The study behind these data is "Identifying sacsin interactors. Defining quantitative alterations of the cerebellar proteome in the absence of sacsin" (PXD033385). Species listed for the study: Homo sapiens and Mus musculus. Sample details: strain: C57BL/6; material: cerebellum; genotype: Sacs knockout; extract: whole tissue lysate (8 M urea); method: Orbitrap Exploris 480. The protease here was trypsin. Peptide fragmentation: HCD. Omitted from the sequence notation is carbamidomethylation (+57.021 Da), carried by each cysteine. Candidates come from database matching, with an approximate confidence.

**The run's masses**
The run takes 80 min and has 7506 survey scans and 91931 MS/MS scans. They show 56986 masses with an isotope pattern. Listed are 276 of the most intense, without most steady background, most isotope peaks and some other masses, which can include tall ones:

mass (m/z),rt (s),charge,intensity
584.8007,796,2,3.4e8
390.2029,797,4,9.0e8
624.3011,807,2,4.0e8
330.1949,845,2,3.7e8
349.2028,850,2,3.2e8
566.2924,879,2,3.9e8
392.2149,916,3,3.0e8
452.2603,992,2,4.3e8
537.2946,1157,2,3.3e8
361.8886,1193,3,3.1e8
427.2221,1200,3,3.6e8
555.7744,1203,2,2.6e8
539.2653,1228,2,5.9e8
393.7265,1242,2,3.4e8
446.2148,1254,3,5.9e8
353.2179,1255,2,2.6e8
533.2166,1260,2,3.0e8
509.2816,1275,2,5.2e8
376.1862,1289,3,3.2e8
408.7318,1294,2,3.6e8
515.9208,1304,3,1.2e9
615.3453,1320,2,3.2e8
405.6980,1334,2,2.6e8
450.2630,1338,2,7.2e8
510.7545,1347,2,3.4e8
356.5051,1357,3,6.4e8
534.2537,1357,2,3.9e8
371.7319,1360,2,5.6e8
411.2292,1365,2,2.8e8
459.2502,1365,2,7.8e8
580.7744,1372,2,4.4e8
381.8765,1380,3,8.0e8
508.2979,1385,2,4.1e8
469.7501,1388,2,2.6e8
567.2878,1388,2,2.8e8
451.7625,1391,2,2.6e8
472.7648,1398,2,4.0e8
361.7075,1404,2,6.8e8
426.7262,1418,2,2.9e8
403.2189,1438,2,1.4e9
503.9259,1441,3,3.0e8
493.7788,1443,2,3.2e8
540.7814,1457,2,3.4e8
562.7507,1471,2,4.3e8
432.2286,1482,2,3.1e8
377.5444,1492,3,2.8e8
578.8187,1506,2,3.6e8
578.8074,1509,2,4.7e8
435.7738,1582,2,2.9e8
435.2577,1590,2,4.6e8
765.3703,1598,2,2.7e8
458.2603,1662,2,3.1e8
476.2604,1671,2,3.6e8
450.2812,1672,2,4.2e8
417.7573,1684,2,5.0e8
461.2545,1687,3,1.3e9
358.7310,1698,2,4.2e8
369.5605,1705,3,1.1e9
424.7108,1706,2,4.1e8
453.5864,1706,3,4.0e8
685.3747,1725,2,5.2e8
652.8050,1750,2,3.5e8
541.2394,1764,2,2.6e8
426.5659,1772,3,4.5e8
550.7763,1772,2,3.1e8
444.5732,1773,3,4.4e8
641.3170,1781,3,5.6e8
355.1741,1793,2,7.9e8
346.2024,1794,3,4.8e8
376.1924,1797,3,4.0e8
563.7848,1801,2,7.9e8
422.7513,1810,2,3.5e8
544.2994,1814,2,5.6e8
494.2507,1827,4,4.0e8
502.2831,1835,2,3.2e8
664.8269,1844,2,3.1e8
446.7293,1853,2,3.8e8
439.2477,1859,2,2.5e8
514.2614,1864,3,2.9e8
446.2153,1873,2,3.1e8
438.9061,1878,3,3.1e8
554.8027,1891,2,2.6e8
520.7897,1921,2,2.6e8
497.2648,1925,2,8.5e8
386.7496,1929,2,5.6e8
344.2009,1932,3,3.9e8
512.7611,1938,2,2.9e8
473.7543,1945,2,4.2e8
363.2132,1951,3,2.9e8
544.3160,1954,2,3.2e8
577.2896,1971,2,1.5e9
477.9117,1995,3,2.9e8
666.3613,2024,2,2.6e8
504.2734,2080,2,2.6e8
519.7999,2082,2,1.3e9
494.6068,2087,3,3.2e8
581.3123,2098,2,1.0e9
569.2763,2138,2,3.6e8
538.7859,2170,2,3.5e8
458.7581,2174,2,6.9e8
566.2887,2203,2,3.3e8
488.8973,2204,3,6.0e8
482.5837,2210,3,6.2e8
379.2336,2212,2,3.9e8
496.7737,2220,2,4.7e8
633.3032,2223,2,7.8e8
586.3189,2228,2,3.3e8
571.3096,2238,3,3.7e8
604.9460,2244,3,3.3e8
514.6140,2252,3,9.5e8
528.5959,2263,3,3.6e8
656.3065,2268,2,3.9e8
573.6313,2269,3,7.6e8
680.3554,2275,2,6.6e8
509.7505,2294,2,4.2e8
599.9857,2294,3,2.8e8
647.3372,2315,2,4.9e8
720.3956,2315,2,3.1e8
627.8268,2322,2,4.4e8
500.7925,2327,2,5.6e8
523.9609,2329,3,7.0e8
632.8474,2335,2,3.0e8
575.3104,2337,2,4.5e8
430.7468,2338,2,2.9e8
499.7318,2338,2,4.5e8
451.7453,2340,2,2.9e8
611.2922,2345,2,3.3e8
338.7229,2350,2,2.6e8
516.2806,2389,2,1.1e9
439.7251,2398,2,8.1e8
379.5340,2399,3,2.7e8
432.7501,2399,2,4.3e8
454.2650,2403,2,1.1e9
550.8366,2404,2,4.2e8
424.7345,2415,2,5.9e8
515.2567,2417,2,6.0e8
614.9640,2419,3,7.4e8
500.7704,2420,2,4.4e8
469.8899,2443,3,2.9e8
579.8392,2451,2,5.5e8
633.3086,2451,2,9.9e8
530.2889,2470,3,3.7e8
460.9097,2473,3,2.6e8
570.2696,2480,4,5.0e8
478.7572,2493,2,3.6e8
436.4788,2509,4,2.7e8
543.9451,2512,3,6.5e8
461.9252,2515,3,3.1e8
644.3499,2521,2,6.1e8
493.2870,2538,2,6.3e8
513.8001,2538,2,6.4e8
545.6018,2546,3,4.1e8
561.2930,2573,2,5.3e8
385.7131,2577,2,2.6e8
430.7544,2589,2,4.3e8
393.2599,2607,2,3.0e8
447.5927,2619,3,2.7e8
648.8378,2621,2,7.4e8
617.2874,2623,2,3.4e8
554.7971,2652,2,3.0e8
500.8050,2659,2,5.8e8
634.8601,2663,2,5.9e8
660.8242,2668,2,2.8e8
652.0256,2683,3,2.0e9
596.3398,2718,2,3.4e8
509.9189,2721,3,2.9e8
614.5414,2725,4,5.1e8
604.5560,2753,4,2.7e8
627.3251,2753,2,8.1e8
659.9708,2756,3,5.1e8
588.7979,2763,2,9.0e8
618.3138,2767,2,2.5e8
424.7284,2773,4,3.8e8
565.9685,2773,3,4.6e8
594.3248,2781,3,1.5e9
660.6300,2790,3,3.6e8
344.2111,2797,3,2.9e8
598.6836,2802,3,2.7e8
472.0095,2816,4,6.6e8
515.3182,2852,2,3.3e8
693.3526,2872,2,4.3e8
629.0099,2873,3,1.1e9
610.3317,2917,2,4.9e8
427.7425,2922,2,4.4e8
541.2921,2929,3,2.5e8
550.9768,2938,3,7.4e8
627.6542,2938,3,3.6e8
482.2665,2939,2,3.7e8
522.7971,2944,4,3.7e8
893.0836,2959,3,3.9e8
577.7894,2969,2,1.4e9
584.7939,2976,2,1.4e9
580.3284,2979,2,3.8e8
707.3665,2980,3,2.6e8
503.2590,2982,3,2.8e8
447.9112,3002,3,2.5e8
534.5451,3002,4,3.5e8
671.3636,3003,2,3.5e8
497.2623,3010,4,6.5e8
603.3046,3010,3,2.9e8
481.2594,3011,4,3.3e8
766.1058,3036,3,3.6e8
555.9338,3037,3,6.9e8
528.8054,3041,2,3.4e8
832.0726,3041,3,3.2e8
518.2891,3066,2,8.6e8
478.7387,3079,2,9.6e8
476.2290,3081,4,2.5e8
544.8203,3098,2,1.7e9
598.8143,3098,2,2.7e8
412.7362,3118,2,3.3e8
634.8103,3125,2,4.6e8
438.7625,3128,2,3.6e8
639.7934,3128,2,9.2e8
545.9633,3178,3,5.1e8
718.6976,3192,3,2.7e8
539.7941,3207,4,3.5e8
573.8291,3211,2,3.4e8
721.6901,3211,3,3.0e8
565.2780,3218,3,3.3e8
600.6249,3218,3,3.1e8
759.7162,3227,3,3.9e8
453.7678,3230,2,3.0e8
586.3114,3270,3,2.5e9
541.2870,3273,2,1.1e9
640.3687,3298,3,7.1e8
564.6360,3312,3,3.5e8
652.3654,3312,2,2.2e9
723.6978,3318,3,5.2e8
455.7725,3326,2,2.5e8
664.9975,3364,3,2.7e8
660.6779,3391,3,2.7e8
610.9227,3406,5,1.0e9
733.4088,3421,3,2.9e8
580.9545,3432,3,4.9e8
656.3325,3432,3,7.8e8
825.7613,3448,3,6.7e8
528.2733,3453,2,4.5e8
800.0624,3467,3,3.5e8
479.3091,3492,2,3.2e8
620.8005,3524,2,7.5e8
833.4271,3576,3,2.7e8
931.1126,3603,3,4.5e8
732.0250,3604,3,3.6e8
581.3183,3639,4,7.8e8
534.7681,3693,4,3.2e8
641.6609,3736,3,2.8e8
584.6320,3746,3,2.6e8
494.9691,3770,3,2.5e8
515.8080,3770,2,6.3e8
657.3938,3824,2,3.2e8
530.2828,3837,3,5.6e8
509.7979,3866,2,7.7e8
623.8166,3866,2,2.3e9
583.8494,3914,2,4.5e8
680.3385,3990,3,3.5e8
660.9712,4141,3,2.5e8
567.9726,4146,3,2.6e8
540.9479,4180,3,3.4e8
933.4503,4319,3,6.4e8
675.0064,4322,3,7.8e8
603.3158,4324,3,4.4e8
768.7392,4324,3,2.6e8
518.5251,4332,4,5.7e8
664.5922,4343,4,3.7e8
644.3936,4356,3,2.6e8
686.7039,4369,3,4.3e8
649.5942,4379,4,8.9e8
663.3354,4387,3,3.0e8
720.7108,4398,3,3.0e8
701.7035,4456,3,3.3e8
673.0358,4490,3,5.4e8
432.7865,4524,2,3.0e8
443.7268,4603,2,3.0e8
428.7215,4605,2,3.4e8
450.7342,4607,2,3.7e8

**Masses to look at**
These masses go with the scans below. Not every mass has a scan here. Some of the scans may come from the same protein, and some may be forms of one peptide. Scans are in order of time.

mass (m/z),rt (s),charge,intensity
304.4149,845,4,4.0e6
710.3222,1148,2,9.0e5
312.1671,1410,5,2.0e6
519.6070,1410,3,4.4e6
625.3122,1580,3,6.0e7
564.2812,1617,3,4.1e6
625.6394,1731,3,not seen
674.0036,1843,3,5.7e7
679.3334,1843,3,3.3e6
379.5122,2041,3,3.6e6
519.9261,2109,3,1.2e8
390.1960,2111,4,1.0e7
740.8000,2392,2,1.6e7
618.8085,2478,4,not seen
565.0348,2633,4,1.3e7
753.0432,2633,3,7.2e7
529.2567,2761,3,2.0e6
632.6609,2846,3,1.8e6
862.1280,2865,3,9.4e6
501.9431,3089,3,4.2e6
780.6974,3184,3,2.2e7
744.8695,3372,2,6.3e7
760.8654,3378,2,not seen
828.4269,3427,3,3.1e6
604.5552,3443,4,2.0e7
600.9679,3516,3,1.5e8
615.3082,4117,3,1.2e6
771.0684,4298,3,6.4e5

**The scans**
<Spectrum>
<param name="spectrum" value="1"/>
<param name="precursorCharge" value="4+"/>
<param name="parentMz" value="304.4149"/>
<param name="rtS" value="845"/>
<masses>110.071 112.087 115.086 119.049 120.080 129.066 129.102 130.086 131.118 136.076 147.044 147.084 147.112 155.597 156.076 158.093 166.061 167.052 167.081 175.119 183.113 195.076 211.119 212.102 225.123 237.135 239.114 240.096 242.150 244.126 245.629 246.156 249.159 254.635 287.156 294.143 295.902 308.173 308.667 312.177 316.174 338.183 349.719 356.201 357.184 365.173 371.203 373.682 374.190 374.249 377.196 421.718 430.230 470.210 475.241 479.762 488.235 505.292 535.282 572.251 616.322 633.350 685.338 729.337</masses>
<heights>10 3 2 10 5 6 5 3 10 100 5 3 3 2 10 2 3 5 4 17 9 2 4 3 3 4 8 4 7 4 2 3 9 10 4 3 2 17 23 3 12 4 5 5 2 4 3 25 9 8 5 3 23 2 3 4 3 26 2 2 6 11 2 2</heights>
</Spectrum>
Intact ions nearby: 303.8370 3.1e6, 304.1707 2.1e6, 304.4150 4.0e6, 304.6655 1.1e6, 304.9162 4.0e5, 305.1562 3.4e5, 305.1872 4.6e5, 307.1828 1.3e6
Sequence: QQVLDRYHR
Posterior probability: 99%
Other candidates: n/a
Assignments:
* 110.07 = imm(H)
* 112.09 = imm(R-NH3)
* 136.08 = imm(Y)
* 158.09 = y1-NH3
* 175.12 = y1
* 211.12 = y4³⁺
* 239.11 = b2-H2O
* 240.10 = b2-NH3
* 287.16 = y6³⁺
* 312.18 = y2
* 316.17 = y4²⁺
* 338.18 = b3-H2O
* 365.17 = y5-NH3²⁺
* 421.72 = y6-NH3²⁺
* 430.23 = y6²⁺
* 475.24 = y3
* 479.76 = y7²⁺
* 535.28 = y8-NH3²⁺
* 729.34 = y5-NH3

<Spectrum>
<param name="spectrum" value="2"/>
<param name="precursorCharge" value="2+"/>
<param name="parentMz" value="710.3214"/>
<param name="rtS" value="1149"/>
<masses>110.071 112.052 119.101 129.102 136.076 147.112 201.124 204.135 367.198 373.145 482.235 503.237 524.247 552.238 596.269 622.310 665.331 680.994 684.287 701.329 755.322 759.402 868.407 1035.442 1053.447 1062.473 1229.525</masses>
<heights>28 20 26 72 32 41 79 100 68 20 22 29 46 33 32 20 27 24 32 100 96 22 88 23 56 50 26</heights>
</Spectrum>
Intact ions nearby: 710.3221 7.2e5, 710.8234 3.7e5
Sequence: EVEGHLASDDYGK
Posterior probability: 99%
Other candidates: n/a
Assignments:
* 110.07 = imm(H)
* 129.10 = y1-H2O
* 136.08 = imm(Y)
* 147.11 = y1
* 201.12 = a2
* 204.14 = y2
* 367.20 = y3
* 503.24 = y9²⁺
* 524.25 = a5
* 552.24 = b5
* 596.27 = y11²⁺
* 665.33 = b6
* 684.29 = y6
* 701.33 = prec-H2O²⁺
* 755.32 = y7
* 868.41 = y8
* 1035.44 = b10-H2O
* 1053.45 = b10
* 1062.47 = y10

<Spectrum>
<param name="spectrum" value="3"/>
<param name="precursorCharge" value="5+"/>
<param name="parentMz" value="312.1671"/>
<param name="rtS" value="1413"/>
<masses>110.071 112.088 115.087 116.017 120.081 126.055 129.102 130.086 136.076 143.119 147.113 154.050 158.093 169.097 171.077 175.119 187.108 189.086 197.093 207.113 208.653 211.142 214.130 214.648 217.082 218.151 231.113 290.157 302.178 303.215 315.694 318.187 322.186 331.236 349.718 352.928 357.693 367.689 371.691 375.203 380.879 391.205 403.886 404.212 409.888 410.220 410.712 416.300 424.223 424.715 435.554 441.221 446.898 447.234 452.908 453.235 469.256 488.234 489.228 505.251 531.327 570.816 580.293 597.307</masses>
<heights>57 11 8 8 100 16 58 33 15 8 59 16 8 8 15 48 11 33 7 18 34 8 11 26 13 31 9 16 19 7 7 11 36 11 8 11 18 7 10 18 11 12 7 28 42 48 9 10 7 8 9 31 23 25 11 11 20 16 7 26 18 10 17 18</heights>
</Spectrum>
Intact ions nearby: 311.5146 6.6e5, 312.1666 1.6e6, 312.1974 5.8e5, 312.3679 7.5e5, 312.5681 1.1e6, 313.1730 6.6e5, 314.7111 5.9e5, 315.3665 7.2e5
Sequence: LSESHRLHQFFR
Posterior probability: 99%
Other candidates: n/a
Assignments:
* 110.07 = imm(H)
* 112.09 = imm(R-NH3)
* 120.08 = imm(F)
* 158.09 = y1-NH3
* 175.12 = y1
* 322.19 = y2
* 367.69 = y5²⁺
* 380.88 = y8³⁺
* 409.89 = y9³⁺
* 410.22 = y9³⁺ 13C
* 452.91 = y10³⁺
* 469.26 = y3
* 570.82 = y8²⁺
* 580.29 = y4-NH3
* 597.31 = y4

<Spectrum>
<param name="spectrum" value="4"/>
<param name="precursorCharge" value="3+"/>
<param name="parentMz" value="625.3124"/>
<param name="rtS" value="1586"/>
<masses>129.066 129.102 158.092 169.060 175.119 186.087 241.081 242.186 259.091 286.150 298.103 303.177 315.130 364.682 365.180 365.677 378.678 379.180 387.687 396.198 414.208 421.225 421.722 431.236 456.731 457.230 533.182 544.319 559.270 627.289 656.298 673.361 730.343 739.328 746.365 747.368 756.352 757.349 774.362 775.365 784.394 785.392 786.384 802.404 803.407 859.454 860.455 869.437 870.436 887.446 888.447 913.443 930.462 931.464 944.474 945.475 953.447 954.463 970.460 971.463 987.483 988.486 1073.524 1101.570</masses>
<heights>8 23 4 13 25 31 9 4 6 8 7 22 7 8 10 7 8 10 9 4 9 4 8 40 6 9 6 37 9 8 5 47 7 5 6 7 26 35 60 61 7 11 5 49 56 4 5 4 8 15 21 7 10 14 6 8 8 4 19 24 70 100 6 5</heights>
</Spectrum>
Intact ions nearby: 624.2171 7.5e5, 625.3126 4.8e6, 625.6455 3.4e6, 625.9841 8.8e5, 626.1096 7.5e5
Sequence: KLSDDNTIGQEEIQQR
Posterior probability: 99%
Other candidates: n/a
Assignments:
* 158.09 = y1-NH3
* 175.12 = y1
* 186.09 = internal-GQ
* 241.08 = internal-EE-H2O
* 242.19 = b2
* 259.09 = internal-EE
* 286.15 = y2-NH3
* 303.18 = y2
* 315.13 = internal-GQE
* 378.68 = b7-H2O²⁺
* 387.69 = b7²⁺
* 414.21 = y3-NH3
* 431.24 = y3
* 456.73 = y7-H2O²⁺
* 544.32 = y4
* 559.27 = b5
* 673.36 = y5
* 746.37 = a7
* 756.35 = b7-H2O
* 774.36 = b7
* 784.39 = y6-H2O
* 786.38 = b14²⁺
* 802.40 = y6
* 859.45 = a8
* 869.44 = b8-H2O
* 887.45 = b8
* 913.44 = y7-NH3
* 930.46 = y7
* 944.47 = b9
* 970.46 = y8-NH3
* 987.48 = y8

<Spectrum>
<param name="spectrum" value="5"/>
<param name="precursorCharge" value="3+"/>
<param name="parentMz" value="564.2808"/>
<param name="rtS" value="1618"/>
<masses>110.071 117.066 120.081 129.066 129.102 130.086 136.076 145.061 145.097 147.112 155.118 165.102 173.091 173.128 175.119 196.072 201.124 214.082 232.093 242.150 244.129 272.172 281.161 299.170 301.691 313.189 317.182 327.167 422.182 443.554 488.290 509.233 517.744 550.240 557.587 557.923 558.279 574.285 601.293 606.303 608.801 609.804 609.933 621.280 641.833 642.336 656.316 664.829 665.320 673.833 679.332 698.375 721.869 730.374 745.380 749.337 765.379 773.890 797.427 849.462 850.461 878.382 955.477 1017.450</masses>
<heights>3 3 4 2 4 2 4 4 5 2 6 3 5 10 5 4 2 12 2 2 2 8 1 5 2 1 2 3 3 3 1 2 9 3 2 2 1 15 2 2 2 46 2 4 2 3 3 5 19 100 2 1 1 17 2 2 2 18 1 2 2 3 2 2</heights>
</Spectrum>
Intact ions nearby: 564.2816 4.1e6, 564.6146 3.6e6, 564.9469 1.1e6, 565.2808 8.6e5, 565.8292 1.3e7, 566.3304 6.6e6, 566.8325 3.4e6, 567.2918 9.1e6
Sequence: GSSIQALREQAQSCR
Posterior probability: 99%
Other candidates: n/a
Assignments:
* 117.07 = a2
* 145.06 = b2
* 173.13 = internal-SI-CO
* 175.12 = y1
* 201.12 = internal-SI
* 214.08 = b3-H2O
* 232.09 = b3
* 242.15 = internal-IQ
* 313.19 = internal-IQA
* 327.17 = b4-H2O
* 422.18 = y3
* 509.23 = y8-NH3²⁺
* 517.74 = y8²⁺
* 550.24 = y4
* 558.28 = prec-H2O³⁺
* 574.29 = y9²⁺
* 601.29 = y10-NH3²⁺
* 609.80 = y10²⁺
* 621.28 = y5
* 664.83 = y11-H2O²⁺
* 665.32 = y11-NH3²⁺
* 673.83 = y11²⁺
* 721.87 = y12-NH3²⁺
* 730.37 = y12²⁺
* 749.34 = y6
* 765.38 = y13-NH3²⁺
* 773.89 = y13²⁺
* 878.38 = y7
* 1017.45 = y8-NH3

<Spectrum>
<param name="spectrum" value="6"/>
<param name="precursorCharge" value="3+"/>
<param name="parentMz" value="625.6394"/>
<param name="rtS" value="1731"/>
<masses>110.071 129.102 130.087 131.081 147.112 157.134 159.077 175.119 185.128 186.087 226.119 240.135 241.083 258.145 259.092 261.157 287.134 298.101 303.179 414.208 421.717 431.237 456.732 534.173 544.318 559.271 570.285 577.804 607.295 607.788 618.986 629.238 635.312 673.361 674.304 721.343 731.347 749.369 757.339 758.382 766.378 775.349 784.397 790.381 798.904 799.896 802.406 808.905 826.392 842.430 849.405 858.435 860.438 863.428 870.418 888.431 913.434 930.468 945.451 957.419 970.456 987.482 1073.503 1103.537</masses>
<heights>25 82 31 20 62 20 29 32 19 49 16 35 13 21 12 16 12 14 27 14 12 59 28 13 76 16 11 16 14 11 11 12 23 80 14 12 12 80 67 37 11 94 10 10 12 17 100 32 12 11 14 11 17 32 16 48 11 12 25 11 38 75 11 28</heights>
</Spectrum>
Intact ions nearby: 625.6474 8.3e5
Compared with scan 4, this peptide measures about 0.98 Da heavier. The peaks in common include scan 4's y1, y2, y3, y4, y5, y6, y7 and y8. Moved by the same mass: that scan's b7 to 775.35, b8 to 888.43, b9 to 945.45.
Sequence: KLSDDN[Deamidated]TIGQEEIQQR
Posterior probability: 98%
Other candidates: n/a
Assignments:
* 175.12 = y1
* 186.09 = internal-GQ
* 241.08 = internal-EE-H2O
* 259.09 = internal-EE
* 303.18 = y2
* 414.21 = y3-NH3
* 431.24 = y3
* 456.73 = y7-H2O²⁺
* 544.32 = y4
* 559.27 = b5
* 673.36 = y5
* 674.30 = b6
* 757.34 = b7-H2O
* 775.35 = b7
* 784.40 = y6-H2O
* 802.41 = y6
* 860.44 = a8
* 870.42 = b8-H2O
* 888.43 = b8
* 913.43 = y7-NH3
* 930.47 = y7
* 945.45 = b9
* 970.46 = y8-NH3
* 987.48 = y8
* 1073.50 = b10

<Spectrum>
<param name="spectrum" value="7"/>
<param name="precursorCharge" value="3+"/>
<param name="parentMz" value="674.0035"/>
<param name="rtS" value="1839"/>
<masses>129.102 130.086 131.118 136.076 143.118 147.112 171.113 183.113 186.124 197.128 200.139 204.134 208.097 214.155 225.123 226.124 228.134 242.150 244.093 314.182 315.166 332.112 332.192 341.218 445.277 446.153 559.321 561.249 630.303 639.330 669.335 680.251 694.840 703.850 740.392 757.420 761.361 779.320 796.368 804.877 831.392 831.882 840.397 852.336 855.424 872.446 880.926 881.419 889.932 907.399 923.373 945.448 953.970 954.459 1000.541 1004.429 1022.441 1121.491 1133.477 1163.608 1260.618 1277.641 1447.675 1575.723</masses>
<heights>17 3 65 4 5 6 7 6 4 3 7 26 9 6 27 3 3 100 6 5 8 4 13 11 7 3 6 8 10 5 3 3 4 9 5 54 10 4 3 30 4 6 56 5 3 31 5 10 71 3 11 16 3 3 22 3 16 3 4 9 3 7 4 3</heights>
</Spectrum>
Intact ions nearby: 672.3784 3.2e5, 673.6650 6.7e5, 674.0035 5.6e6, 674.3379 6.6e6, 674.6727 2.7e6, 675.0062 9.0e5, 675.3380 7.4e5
Sequence: LQVASDENYKDPTNLQGK
Posterior probability: 99%
Other candidates: n/a
Assignments:
* 129.10 = y1-H2O
* 130.09 = y1-NH3
* 136.08 = imm(Y)
* 143.12 = internal-VA-CO
* 147.11 = y1
* 171.11 = internal-VA
* 186.12 = y2-H2O
* 200.14 = internal-QV-CO
* 204.13 = y2
* 214.16 = a2
* 225.12 = b2-NH3
* 226.12 = b2-NH3 13C
* 228.13 = internal-QV
* 242.15 = b2
* 244.09 = internal-EN
* 314.18 = y3-H2O
* 315.17 = y3-NH3
* 332.19 = y3
* 341.22 = b3
* 445.28 = y4
* 446.15 = internal-SDEN
* 559.32 = y5
* 639.33 = y11²⁺
* 694.84 = y12-H2O²⁺
* 703.85 = y12²⁺
* 740.39 = y7-NH3
* 757.42 = y7
* 761.36 = y13²⁺
* 796.37 = y14-NH3²⁺
* 804.88 = y14²⁺
* 831.39 = y15-H2O²⁺
* 831.88 = y15-NH3²⁺
* 840.40 = y15²⁺
* 855.42 = y8-NH3
* 872.45 = y8
* 880.93 = y16-H2O²⁺
* 881.42 = y16-NH3²⁺
* 889.93 = y16²⁺
* 945.45 = y17-NH3²⁺
* 1000.54 = y9
* 1163.61 = y10
* 1260.62 = y11-NH3
* 1277.64 = y11
* 1575.72 = b14

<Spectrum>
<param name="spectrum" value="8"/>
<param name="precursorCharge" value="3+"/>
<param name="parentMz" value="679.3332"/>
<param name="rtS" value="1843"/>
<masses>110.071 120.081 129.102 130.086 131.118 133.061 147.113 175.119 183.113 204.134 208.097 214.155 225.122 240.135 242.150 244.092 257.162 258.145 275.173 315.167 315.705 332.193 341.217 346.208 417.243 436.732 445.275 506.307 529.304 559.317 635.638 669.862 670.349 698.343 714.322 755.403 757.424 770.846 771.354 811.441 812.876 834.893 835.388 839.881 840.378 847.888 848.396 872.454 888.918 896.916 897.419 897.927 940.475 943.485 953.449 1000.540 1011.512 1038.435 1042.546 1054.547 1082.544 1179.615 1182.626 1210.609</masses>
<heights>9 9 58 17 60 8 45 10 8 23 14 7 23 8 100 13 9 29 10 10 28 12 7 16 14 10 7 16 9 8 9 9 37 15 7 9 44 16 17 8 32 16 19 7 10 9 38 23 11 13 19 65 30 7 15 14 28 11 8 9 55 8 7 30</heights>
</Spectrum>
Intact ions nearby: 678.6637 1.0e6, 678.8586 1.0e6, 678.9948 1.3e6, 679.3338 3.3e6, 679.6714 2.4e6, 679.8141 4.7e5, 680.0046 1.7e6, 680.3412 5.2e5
Sequence: unassigned

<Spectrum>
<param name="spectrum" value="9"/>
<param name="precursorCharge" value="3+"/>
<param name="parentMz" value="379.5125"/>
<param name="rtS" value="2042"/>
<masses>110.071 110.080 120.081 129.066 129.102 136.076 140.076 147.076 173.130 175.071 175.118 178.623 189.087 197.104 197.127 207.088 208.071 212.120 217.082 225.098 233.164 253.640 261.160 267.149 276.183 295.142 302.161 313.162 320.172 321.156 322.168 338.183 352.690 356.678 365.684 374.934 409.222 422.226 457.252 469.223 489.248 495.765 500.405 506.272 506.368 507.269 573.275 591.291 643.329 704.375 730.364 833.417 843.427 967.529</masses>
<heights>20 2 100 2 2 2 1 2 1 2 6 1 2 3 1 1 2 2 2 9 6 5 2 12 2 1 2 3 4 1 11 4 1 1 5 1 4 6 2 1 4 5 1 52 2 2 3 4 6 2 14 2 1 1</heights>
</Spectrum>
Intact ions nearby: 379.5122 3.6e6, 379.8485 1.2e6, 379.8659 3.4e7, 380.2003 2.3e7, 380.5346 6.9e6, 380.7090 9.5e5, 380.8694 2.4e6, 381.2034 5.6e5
Sequence: SSEEIES[Dehydrated]AFR
Posterior probability: 25%
Other candidates: SSEEIE[Dehydrated]SAFR (20%); another sequence or form (55%)
Assignments, taking the likeliest candidate:
* 120.08 = imm(F)
* 147.08 = a2
* 175.07 = b2
* 175.12 = y1
* 352.69 = y6²⁺
* 573.28 = y5-H2O
* 591.29 = y5
* 704.38 = y6
* 833.42 = y7

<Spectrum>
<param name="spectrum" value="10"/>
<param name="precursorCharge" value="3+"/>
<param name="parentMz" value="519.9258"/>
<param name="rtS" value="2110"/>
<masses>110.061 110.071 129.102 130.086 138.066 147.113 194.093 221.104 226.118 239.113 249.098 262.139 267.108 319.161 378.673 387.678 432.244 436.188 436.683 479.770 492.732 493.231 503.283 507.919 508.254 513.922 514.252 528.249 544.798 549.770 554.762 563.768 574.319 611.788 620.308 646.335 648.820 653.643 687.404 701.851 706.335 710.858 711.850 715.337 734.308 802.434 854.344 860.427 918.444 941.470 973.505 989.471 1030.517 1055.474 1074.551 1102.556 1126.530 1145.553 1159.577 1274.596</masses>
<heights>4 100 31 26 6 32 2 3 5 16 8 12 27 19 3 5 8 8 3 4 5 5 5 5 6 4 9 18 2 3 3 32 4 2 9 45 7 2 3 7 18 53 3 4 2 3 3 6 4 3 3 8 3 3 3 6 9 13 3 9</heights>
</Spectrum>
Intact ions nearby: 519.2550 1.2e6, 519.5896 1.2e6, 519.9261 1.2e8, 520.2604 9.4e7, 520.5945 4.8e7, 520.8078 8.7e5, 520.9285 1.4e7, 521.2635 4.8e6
Sequence: HEGFERDLAALGDK
Posterior probability: 99%
Other candidates: n/a
Assignments:
* 110.07 = imm(H)
* 129.10 = y1-H2O
* 130.09 = y1-NH3
* 147.11 = y1
* 239.11 = a2
* 249.10 = b2-H2O
* 262.14 = y2
* 267.11 = b2
* 319.16 = y3
* 378.67 = b6²⁺
* 432.24 = y4
* 436.19 = b7²⁺
* 479.77 = y9²⁺
* 492.73 = b8²⁺
* 493.23 = b8²⁺ 13C
* 503.28 = y5
* 513.92 = prec-H2O³⁺
* 514.25 = prec-NH3³⁺
* 528.25 = b9²⁺
* 554.76 = b10-H2O²⁺
* 563.77 = b10²⁺
* 574.32 = y6
* 620.31 = b11²⁺
* 646.34 = y12²⁺
* 648.82 = b12²⁺
* 687.40 = y7
* 701.85 = y13-H2O²⁺
* 706.34 = b13²⁺
* 710.86 = y13²⁺
* 802.43 = y8
* 854.34 = b7-NH3
* 1126.53 = b10

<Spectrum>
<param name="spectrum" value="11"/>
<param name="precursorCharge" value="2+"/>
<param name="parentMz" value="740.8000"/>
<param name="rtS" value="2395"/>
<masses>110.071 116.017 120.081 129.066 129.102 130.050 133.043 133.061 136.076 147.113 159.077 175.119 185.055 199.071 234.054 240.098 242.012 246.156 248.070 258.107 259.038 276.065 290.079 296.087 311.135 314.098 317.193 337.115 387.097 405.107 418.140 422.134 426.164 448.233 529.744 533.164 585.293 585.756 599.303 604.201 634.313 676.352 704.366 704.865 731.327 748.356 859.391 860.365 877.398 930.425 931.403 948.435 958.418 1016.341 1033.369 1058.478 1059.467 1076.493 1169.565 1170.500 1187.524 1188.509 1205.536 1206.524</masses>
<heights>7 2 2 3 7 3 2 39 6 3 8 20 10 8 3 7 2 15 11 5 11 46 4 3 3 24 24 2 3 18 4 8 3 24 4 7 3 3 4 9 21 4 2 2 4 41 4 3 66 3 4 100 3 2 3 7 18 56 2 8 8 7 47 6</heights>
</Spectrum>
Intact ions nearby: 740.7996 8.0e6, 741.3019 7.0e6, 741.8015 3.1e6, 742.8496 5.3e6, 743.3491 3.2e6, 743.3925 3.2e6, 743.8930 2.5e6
Sequence: DCEQAENWMAAR
Posterior probability: 99%
Other candidates: n/a
Assignments:
* 133.04 = imm(C(cam))
* 175.12 = y1
* 240.10 = internal-EQ-H2O
* 246.16 = y2
* 248.07 = a2
* 258.11 = internal-EQ
* 276.07 = b2
* 290.08 = internal-CE
* 317.19 = y3
* 387.10 = b3-H2O
* 405.11 = b3
* 418.14 = internal-CEQ
* 448.23 = y4
* 529.74 = y9-H2O²⁺
* 533.16 = b4
* 604.20 = b5
* 634.31 = y5
* 731.33 = y6-NH3
* 748.36 = y6
* 859.39 = y7-H2O
* 860.37 = y7-NH3
* 877.40 = y7
* 930.43 = y8-H2O
* 931.40 = y8-NH3
* 948.44 = y8
* 1016.34 = b8-NH3
* 1033.37 = b8
* 1058.48 = y9-H2O
* 1059.47 = y9-NH3
* 1076.49 = y9
* 1187.52 = y10-H2O
* 1188.51 = y10-NH3
* 1205.54 = y10

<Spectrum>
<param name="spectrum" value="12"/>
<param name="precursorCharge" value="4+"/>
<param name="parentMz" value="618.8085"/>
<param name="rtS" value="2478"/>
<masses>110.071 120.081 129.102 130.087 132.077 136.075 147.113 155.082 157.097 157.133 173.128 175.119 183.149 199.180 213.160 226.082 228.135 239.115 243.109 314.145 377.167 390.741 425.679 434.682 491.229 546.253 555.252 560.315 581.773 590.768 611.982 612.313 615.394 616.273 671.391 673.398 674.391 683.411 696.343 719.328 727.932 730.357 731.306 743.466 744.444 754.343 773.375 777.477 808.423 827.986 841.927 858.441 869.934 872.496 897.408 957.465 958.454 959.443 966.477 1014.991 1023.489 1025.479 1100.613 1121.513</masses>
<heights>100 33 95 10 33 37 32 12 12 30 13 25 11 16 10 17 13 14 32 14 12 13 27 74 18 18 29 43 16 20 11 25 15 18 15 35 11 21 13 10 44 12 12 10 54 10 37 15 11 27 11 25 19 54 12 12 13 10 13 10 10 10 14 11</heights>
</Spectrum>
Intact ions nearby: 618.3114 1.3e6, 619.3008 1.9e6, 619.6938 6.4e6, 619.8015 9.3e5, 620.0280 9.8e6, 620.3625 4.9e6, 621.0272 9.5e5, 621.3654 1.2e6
Sequence: NQALNTDNYGH[Oxidation]DLASVQALQRK
Posterior probability: 35%
Other candidates: another sequence or form (65%)
Assignments:
* 110.07 = imm(H)
* 129.10 = y1-H2O
* 130.09 = y1-NH3
* 136.08 = imm(Y)
* 147.11 = y1
* 226.08 = b2-NH3
* 243.11 = b2
* 314.15 = b3
* 615.39 = y5
* 858.44 = y15²⁺
* 957.47 = y17-H2O²⁺
* 966.48 = y17²⁺
* 1014.99 = y18-NH3²⁺
* 1023.49 = y18²⁺

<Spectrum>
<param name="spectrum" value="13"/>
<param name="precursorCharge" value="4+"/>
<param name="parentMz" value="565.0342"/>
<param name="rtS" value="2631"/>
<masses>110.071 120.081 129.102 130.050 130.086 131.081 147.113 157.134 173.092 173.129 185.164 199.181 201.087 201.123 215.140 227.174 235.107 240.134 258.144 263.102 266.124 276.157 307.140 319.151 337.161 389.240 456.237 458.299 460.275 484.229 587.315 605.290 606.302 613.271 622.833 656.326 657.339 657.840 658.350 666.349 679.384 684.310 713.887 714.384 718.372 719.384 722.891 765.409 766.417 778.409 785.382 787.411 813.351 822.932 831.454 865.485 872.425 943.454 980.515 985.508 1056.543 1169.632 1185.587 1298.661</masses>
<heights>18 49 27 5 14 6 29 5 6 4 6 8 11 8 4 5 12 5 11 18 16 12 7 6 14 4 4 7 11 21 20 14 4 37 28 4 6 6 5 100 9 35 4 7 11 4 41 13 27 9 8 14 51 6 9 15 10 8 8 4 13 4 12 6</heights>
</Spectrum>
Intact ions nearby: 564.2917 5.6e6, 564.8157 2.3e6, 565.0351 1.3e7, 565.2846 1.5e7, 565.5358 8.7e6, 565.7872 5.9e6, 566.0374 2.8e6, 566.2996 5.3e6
Sequence: HQAFEAELSANQSRIDALEK
Posterior probability: 99%
Other candidates: n/a
Assignments:
* 110.07 = imm(H)
* 120.08 = imm(F)
* 129.10 = y1-H2O
* 130.09 = y1-NH3
* 147.11 = y1
* 173.09 = internal-EA-CO
* 173.13 = internal-LS-CO
* 201.09 = internal-EA
* 201.12 = internal-LS
* 258.14 = y2-H2O
* 266.12 = b2
* 276.16 = y2
* 307.14 = b5²⁺
* 319.15 = b3-H2O
* 337.16 = b3
* 389.24 = y3
* 456.24 = a4
* 460.28 = y4
* 484.23 = b4
* 587.32 = y10²⁺
* 613.27 = b5
* 622.83 = y11²⁺
* 657.34 = y12-H2O²⁺
* 657.84 = y12-NH3²⁺
* 666.35 = y12²⁺
* 684.31 = b6
* 713.89 = y13-H2O²⁺
* 714.38 = y13-NH3²⁺
* 722.89 = y13²⁺
* 778.41 = y14-H2O²⁺
* 787.41 = y14²⁺
* 813.35 = b7
* 822.93 = y15²⁺

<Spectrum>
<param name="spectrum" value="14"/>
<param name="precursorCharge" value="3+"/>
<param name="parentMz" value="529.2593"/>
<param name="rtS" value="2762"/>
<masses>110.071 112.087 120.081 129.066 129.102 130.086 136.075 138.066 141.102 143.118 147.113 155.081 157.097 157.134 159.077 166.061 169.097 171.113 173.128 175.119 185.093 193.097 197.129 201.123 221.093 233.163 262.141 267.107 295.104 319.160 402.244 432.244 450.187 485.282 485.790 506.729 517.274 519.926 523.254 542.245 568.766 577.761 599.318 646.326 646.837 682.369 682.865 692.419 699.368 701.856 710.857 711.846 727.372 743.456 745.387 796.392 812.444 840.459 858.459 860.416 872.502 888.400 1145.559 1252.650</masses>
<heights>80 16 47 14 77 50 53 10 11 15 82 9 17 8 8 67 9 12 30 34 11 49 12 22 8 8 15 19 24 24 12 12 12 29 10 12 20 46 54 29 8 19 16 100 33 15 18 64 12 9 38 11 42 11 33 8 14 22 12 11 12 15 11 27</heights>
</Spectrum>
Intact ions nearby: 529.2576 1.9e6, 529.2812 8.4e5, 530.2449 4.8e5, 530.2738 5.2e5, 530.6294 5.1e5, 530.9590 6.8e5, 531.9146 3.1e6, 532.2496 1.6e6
Relative to scan 10, this peptide measures about 28.00 Da heavier. Recurring here: that scan's y1, y2, y3, y4, y12²⁺ and y13²⁺. Moved by the same mass, divided by the ion's charge: that scan's b2 to 295.10, b7²⁺ to 450.19, b8²⁺ to 506.73, b9²⁺ to 542.25, b10²⁺ to 577.76.
Sequence: [Formyl]-HEGFERDLAALGDK
Posterior probability: 80%
Other candidates: another sequence or form (20%)
Assignments:
* 110.07 = imm(H)
* 112.09 = imm(R-NH3)
* 120.08 = imm(F)
* 129.10 = y1-H2O
* 130.09 = y1-NH3
* 138.07 = a1
* 143.12 = internal-LG-CO
* 147.11 = y1
* 166.06 = b1
* 171.11 = internal-LG
* 262.14 = y2
* 267.11 = a2
* 295.10 = b2
* 319.16 = y3
* 432.24 = y4
* 450.19 = b7²⁺
* 506.73 = b8²⁺
* 523.25 = prec-H2O³⁺
* 542.25 = b9²⁺
* 568.77 = b10-H2O²⁺
* 577.76 = b10²⁺
* 646.33 = y12²⁺
* 701.86 = y13-H2O²⁺
* 710.86 = y13²⁺

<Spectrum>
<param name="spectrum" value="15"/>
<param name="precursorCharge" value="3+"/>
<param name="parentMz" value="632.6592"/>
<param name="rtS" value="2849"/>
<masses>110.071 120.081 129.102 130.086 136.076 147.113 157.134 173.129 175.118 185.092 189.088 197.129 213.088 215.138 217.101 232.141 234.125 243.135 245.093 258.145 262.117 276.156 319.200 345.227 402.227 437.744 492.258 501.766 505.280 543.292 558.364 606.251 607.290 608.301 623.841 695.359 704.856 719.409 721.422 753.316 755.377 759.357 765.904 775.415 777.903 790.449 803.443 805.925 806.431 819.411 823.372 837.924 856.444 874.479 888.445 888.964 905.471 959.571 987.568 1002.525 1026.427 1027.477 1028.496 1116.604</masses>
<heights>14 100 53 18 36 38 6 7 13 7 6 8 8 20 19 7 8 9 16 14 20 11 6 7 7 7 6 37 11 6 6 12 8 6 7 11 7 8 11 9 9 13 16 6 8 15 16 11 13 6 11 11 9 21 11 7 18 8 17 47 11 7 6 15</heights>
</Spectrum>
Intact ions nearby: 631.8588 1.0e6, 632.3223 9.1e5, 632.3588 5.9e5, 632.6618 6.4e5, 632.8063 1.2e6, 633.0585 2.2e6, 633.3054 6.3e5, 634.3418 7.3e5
Sequence: ELVFKEDGQEYAQVIK
Posterior probability: 60%
Other candidates: another sequence or form (40%)
Assignments:
* 120.08 = imm(F)
* 129.10 = y1-H2O
* 130.09 = y1-NH3
* 136.08 = imm(Y)
* 147.11 = y1
* 215.14 = a2
* 243.14 = b2
* 558.36 = y5
* 695.36 = y12-H2O²⁺
* 721.42 = y6
* 777.90 = y13²⁺
* 1028.50 = b9-H2O
Apparently also in the isolation window: FNPDATIWTAK/2 at m/z 632.32, with y3 319.20, y4 505.28, y6 719.41, y7 790.45, y8 905.47, y9 1002.53

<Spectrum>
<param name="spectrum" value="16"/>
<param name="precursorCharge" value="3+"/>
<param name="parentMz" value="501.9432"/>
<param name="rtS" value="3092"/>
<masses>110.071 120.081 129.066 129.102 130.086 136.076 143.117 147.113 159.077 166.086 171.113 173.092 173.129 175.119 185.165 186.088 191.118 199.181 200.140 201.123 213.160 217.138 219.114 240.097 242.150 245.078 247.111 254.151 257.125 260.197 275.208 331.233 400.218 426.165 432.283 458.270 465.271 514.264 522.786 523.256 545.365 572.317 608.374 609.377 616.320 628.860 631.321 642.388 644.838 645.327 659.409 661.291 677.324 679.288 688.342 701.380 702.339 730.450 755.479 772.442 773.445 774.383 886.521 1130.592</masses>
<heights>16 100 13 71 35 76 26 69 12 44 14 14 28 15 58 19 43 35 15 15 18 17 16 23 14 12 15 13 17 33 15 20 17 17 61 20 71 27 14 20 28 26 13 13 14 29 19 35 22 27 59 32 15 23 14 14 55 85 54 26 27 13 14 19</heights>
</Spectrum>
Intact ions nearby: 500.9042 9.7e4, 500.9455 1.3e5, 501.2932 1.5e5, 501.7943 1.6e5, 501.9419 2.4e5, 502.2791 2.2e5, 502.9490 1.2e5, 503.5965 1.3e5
Sequence: AFQQEGIANITALK
Posterior probability: 99%
Other candidates: n/a
Assignments:
* 120.08 = imm(F)
* 129.10 = y1-H2O
* 130.09 = y1-NH3
* 147.11 = y1
* 191.12 = a2
* 219.11 = b2
* 242.15 = internal-GIA
* 260.20 = y2
* 331.23 = y3
* 400.22 = internal-ANIT
* 432.28 = y4
* 545.37 = y5
* 642.39 = y6-NH3
* 659.41 = y6
* 661.29 = b6
* 730.45 = y7
* 774.38 = b7

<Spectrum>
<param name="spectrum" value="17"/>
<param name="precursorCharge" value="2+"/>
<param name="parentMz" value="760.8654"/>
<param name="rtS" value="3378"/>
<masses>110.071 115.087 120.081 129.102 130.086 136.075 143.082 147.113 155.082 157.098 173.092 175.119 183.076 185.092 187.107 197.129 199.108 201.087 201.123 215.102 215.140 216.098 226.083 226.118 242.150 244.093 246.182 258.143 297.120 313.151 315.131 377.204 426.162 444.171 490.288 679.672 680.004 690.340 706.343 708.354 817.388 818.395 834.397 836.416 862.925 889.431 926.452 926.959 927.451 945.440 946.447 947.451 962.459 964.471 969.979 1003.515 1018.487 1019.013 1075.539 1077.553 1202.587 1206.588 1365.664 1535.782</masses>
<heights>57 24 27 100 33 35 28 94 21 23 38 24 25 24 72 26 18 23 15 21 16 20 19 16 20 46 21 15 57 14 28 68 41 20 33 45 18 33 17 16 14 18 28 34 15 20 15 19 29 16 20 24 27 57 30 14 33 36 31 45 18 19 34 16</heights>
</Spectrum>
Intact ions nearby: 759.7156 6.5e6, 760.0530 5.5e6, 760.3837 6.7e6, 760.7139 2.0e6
Sequence: EANELQQW[Dioxidation]ITEK
Posterior probability: 90%
Other candidates: n/a
Assignments:
* 129.10 = y1-H2O
* 130.09 = y1-NH3
* 147.11 = y1
* 173.09 = a2
* 183.08 = b2-H2O
* 201.09 = b2
* 258.14 = y2-H2O
* 297.12 = b3-H2O
* 315.13 = b3
* 377.20 = y3
* 426.16 = b4-H2O
* 444.17 = b4
* 490.29 = y4
* 690.34 = y5-H2O
* 708.35 = y5
* 818.40 = y6-H2O
* 836.42 = y6
* 946.45 = y7-H2O
* 947.45 = y7-NH3
* 964.47 = y7
* 1077.55 = y8
* 1206.59 = y9

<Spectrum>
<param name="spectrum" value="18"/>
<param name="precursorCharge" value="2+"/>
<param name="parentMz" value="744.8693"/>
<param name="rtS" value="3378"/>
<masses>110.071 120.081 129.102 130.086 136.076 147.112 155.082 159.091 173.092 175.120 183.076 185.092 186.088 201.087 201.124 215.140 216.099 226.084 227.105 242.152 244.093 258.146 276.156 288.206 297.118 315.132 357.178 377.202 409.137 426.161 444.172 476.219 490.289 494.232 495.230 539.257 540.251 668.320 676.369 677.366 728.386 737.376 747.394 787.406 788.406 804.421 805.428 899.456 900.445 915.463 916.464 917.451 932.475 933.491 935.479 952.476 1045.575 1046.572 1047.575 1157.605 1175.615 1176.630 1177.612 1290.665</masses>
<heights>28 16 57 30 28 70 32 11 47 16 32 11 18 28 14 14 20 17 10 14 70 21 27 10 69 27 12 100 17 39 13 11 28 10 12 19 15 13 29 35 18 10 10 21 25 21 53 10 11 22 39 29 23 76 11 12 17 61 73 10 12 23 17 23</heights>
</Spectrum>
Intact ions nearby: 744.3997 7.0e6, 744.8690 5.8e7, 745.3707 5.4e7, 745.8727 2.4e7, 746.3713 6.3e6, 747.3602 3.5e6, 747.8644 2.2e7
Against scan 17, this peptide measures about 31.99 Da lighter. The peaks in common include scan 17's b2, b3, b4, y1, y3 and y4. Shifted by that mass: that scan's y5 to 676.37, y6 to 804.42, y7 to 932.48, y8 to 1045.58.
Sequence: EANELQQWITEK
Posterior probability: 99%
Other candidates: n/a
Assignments:
* 129.10 = y1-H2O
* 130.09 = y1-NH3
* 147.11 = y1
* 159.09 = imm(W)
* 173.09 = a2
* 183.08 = b2-H2O
* 201.09 = b2
* 258.15 = y2-H2O
* 276.16 = y2
* 297.12 = b3-H2O
* 315.13 = b3
* 357.18 = internal-NEL
* 377.20 = y3
* 426.16 = b4-H2O
* 444.17 = b4
* 490.29 = y4
* 676.37 = y5
* 787.41 = y6-NH3
* 804.42 = y6
* 915.46 = y7-NH3
* 932.48 = y7
* 1045.58 = y8
* 1157.61 = y9-NH3

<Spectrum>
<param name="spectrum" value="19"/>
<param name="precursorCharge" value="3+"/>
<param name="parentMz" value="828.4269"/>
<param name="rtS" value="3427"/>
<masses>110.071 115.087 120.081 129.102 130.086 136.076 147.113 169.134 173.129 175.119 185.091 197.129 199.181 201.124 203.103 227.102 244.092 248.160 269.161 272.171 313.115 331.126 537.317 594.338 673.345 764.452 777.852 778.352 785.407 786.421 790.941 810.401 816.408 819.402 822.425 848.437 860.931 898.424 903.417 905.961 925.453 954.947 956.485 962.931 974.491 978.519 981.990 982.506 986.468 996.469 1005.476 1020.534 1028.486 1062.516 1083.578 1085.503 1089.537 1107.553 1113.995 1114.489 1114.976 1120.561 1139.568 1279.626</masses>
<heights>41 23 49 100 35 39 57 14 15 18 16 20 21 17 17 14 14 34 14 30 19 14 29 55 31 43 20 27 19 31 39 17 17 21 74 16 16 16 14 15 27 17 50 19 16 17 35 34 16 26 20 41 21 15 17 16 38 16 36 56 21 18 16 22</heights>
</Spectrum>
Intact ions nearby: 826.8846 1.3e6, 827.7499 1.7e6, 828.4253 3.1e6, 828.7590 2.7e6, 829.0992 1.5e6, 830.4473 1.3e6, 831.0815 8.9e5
Sequence: ENSLKTDDYGRDLSSVQTLLTK
Posterior probability: 99%
Other candidates: n/a
Assignments:
* 129.10 = y1-H2O
* 130.09 = y1-NH3
* 136.08 = imm(Y)
* 147.11 = y1
* 244.09 = b2
* 248.16 = y2
* 313.12 = b3-H2O
* 331.13 = b3
* 594.34 = y11-NH3²⁺
* 673.35 = b6
* 785.41 = y21³⁺
* 790.94 = y14²⁺
* 822.43 = prec-H2O³⁺
* 848.44 = y15²⁺
* 903.42 = b8
* 905.96 = y16²⁺
* 954.95 = b17²⁺
* 956.49 = y17²⁺
* 996.47 = b18-H2O²⁺
* 1005.48 = b18²⁺
* 1020.53 = y18²⁺

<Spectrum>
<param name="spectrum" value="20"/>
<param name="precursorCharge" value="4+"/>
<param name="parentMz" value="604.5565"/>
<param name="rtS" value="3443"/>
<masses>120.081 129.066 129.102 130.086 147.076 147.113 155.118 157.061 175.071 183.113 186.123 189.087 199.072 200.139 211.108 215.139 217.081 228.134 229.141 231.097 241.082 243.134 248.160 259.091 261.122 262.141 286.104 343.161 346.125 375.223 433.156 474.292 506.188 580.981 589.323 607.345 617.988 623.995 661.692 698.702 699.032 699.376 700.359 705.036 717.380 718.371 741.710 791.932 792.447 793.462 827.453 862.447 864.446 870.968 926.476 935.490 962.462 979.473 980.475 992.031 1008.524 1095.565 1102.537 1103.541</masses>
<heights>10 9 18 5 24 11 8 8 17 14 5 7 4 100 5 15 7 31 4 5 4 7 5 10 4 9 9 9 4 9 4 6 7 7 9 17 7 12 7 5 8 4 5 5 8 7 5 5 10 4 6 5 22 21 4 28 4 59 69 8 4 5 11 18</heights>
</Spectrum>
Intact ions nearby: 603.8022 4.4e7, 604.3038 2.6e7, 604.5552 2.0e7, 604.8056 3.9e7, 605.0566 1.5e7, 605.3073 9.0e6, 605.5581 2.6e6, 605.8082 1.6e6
Sequence: SSEEIESAFRALSSEGKPYVTK
Posterior probability: 99%
Other candidates: n/a
Assignments:
* 120.08 = imm(F)
* 129.10 = y1-H2O
* 130.09 = y1-NH3
* 147.08 = a2
* 147.11 = y1
* 157.06 = b2-H2O
* 175.07 = b2
* 248.16 = y2
* 286.10 = b3-H2O
* 346.13 = internal-SEE
* 433.16 = b4
* 580.98 = y16³⁺
* 607.35 = y5
* 624.00 = y17³⁺
* 661.69 = y18³⁺
* 791.93 = y14²⁺
* 827.45 = y15²⁺
* 862.45 = y16-NH3²⁺
* 870.97 = y16²⁺
* 926.48 = y17-H2O²⁺
* 935.49 = y17²⁺
* 992.03 = y18²⁺
* 1095.57 = y10
Apparently also in the isolation window: NLDFQDVLDK/2 at m/z 603.80, with b2 228.13, y2 262.14, b3 343.16, y3 375.22, y4 474.29, y5 589.32, y6 717.38, y7 864.45, y8 979.47

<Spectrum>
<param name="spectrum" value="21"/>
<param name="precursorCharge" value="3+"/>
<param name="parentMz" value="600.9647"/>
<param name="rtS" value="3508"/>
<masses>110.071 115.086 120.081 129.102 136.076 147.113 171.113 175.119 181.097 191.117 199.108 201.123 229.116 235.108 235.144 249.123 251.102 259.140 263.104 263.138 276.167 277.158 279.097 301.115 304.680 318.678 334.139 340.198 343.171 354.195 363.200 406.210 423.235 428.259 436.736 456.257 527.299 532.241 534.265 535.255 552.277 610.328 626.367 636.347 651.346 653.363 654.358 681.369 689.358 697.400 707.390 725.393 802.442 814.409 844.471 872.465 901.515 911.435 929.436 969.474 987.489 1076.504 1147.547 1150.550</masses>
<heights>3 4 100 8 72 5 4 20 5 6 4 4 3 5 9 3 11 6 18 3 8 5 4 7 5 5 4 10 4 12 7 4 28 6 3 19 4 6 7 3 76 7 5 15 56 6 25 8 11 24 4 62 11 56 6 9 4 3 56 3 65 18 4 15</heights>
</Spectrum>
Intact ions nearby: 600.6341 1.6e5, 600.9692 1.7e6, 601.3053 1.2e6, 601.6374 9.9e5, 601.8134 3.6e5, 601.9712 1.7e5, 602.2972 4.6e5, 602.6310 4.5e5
Sequence: GRELPTAFDYVEFTR
Posterior probability: 90%
Other candidates: n/a
Assignments:
* 120.08 = imm(F)
* 136.08 = imm(Y)
* 171.11 = internal-PT-CO
* 175.12 = y1
* 181.10 = internal-PT-H2O
* 199.11 = internal-PT
* 201.12 = internal-VE-CO
* 229.12 = internal-VE
* 235.11 = internal-FD-CO
* 235.14 = internal-YV-CO
* 249.12 = internal-FT
* 251.10 = internal-DY-CO
* 259.14 = y2-NH3
* 263.10 = internal-FD
* 263.14 = internal-YV
* 276.17 = y2
* 277.16 = b5²⁺
* 279.10 = internal-DY
* 318.68 = b6-H2O²⁺
* 334.14 = internal-AFD
* 343.17 = b3
* 354.20 = b7-H2O²⁺
* 363.20 = b7²⁺
* 406.21 = y3-NH3
* 423.24 = y3
* 428.26 = a4
* 436.74 = b8²⁺
* 456.26 = b4
* 532.24 = internal-PTAFD
* 534.27 = y4-H2O
* 535.26 = y4-NH3
* 552.28 = y4
* 636.35 = b6-H2O
* 651.35 = y5
* 654.36 = b6
* 697.40 = a7
* 707.39 = b7-H2O
* 725.39 = b7
* 814.41 = y6
* 844.47 = a8
* 872.47 = b8
* 929.44 = y7
* 969.47 = b9-H2O
* 987.49 = b9
* 1076.50 = y8
* 1147.55 = y9
* 1150.55 = b10

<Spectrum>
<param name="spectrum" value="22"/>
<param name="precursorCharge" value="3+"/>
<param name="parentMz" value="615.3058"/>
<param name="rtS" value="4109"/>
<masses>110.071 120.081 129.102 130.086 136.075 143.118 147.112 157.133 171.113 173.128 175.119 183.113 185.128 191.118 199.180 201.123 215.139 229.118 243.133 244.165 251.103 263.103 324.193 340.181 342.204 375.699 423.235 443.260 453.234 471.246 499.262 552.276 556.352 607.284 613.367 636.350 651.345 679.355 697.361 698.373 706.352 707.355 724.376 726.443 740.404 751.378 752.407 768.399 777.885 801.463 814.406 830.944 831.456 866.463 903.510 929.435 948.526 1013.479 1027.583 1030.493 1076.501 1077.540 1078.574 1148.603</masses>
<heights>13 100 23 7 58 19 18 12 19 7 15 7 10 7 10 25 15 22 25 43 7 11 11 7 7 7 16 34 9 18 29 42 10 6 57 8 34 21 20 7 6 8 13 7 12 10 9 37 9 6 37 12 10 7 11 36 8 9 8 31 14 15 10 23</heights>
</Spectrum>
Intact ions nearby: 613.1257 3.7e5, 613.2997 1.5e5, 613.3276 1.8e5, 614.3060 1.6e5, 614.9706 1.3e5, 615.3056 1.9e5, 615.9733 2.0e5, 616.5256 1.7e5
Compared with scan 21, the neutral mass is about 43.02 Da heavier. Recurring here: that scan's y1, y3, y4, y5, y6, y7 and y8. Shifted by that mass: scan 21's b7 to 768.40, b9 to 1030.49.
Sequence: [Carbamyl]-GRELPTAFDYVEFTR
Posterior probability: 65%
Other candidates: another sequence or form (35%)
Assignments:
* 120.08 = imm(F)
* 136.08 = imm(Y)
* 175.12 = y1
* 201.12 = internal-VE-CO
* 215.14 = internal-EL-CO
* 229.12 = internal-VE
* 243.13 = internal-EL
* 263.10 = internal-FD
* 340.18 = b6-H2O²⁺
* 375.70 = b7-H2O²⁺
* 423.24 = y3
* 499.26 = b4
* 552.28 = y4
* 651.35 = y5
* 679.36 = b6-H2O
* 697.36 = b6
* 740.40 = a7
* 751.38 = b7-NH3
* 768.40 = b7
* 814.41 = y6
* 929.44 = y7
* 1030.49 = b9
* 1076.50 = y8

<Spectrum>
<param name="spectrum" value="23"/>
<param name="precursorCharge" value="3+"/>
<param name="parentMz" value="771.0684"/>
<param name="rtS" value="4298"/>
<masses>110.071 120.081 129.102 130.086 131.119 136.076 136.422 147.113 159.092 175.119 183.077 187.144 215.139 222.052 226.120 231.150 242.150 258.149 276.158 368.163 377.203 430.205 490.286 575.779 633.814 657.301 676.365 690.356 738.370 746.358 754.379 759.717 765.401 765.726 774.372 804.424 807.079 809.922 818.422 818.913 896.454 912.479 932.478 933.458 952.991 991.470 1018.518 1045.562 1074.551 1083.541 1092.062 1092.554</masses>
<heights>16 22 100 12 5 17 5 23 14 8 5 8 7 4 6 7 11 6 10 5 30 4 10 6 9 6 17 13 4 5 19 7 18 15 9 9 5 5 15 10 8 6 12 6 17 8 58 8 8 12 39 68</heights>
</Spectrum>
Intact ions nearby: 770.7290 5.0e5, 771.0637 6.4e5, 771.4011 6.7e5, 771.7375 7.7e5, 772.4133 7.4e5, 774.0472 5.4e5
Relative to scan 18, the neutral mass is about 822.46 Da heavier. Shared peaks include scan 18's y1, y2, y3, y4, y5, y6, y7 and y8.
Sequence: KFMLFREANELQQWITEK
Posterior probability: 99%
Other candidates: n/a
Assignments:
* 120.08 = imm(F)
* 129.10 = y1-H2O
* 130.09 = y1-NH3
* 147.11 = y1
* 159.09 = imm(W)
* 187.14 = internal-IT-CO
* 215.14 = internal-IT
* 242.15 = internal-LQ
* 258.15 = y2-H2O
* 276.16 = y2
* 377.20 = y3
* 490.29 = y4
* 633.81 = b10²⁺
* 676.37 = y5
* 690.36 = b11²⁺
* 754.38 = b12²⁺
* 765.40 = prec-NH3³⁺
* 804.42 = y6
* 809.92 = b13-NH3²⁺
* 818.42 = b13²⁺
* 896.45 = y14²⁺
* 932.48 = y7
* 952.99 = y15²⁺
* 1018.52 = b16²⁺
* 1045.56 = y8
* 1074.55 = b17-NH3²⁺
* 1083.54 = y17-NH3²⁺
* 1092.06 = y17²⁺

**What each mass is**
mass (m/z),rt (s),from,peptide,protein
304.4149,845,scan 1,QQVLDRYHR,Sptan1
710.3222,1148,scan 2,EVEGHLASDDYGK,Sptan1
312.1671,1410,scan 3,LSESHRLHQFFR,Sptan1
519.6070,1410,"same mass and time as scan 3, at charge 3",LSESHRLHQFFR,Sptan1
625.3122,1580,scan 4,KLSDDNTIGQEEIQQR,Sptan1
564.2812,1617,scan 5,GSSIQALREQAQSCR,Sptan1
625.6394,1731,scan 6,KLSDDN[Deamidated]TIGQEEIQQR,Sptan1
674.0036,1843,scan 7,LQVASDENYKDPTNLQGK,Sptan1
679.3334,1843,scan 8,unassigned,-
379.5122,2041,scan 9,SSEEIES[Dehydrated]AFR (only a guess),"Sptan1, if the peptide is right"
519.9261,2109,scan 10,HEGFERDLAALGDK,Sptan1
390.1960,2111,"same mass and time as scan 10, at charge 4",HEGFERDLAALGDK,Sptan1
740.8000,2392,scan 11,DCEQAENWMAAR,Sptan1
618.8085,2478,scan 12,NQALNTDNYGH[Oxidation]DLASVQALQRK (only a guess),"Sptan1, if the peptide is right"
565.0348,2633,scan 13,HQAFEAELSANQSRIDALEK,Sptan1
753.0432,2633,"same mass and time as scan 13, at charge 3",HQAFEAELSANQSRIDALEK,Sptan1
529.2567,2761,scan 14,[Formyl]-HEGFERDLAALGDK (uncertain),"Sptan1, if the peptide is right"
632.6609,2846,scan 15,ELVFKEDGQEYAQVIK (uncertain),"Eif1ax (or a close relative), if the peptide is right"
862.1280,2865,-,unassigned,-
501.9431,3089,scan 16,AFQQEGIANITALK,Sptan1
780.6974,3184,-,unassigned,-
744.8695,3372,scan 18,EANELQQWITEK,Sptan1
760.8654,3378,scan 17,EANELQQW[Dioxidation]ITEK,Sptan1
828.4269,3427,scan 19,ENSLKTDDYGRDLSSVQTLLTK,Sptan1
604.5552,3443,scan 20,SSEEIESAFRALSSEGKPYVTK,Sptan1
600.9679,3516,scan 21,GRELPTAFDYVEFTR,Sptan1
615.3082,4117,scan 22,[Carbamyl]-GRELPTAFDYVEFTR (uncertain),"Sptan1, if the peptide is right"
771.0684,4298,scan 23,KFMLFREANELQQWITEK,Sptan1

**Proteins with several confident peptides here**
- Scans 1, 2, 3, 4, 5, 6, 7, 10, 11, 13, 16, 17, 18, 19, 20, 21 and 23: 15 peptides of Spectrin alpha chain, non-erythrocytic 1 (Sptan1, P16546). These scans cover residues 20-28, 64-81, 614-633, 696-708, 943-957, 1093-1110, 1275-1288, 1453-1464, 1760-1771, 1829-1844, 1996-2017, 2027-2040, 2405-2426 and 2453-2467 of its 2472 residues. Scans 9, 12, 14 and 22 may belong here too.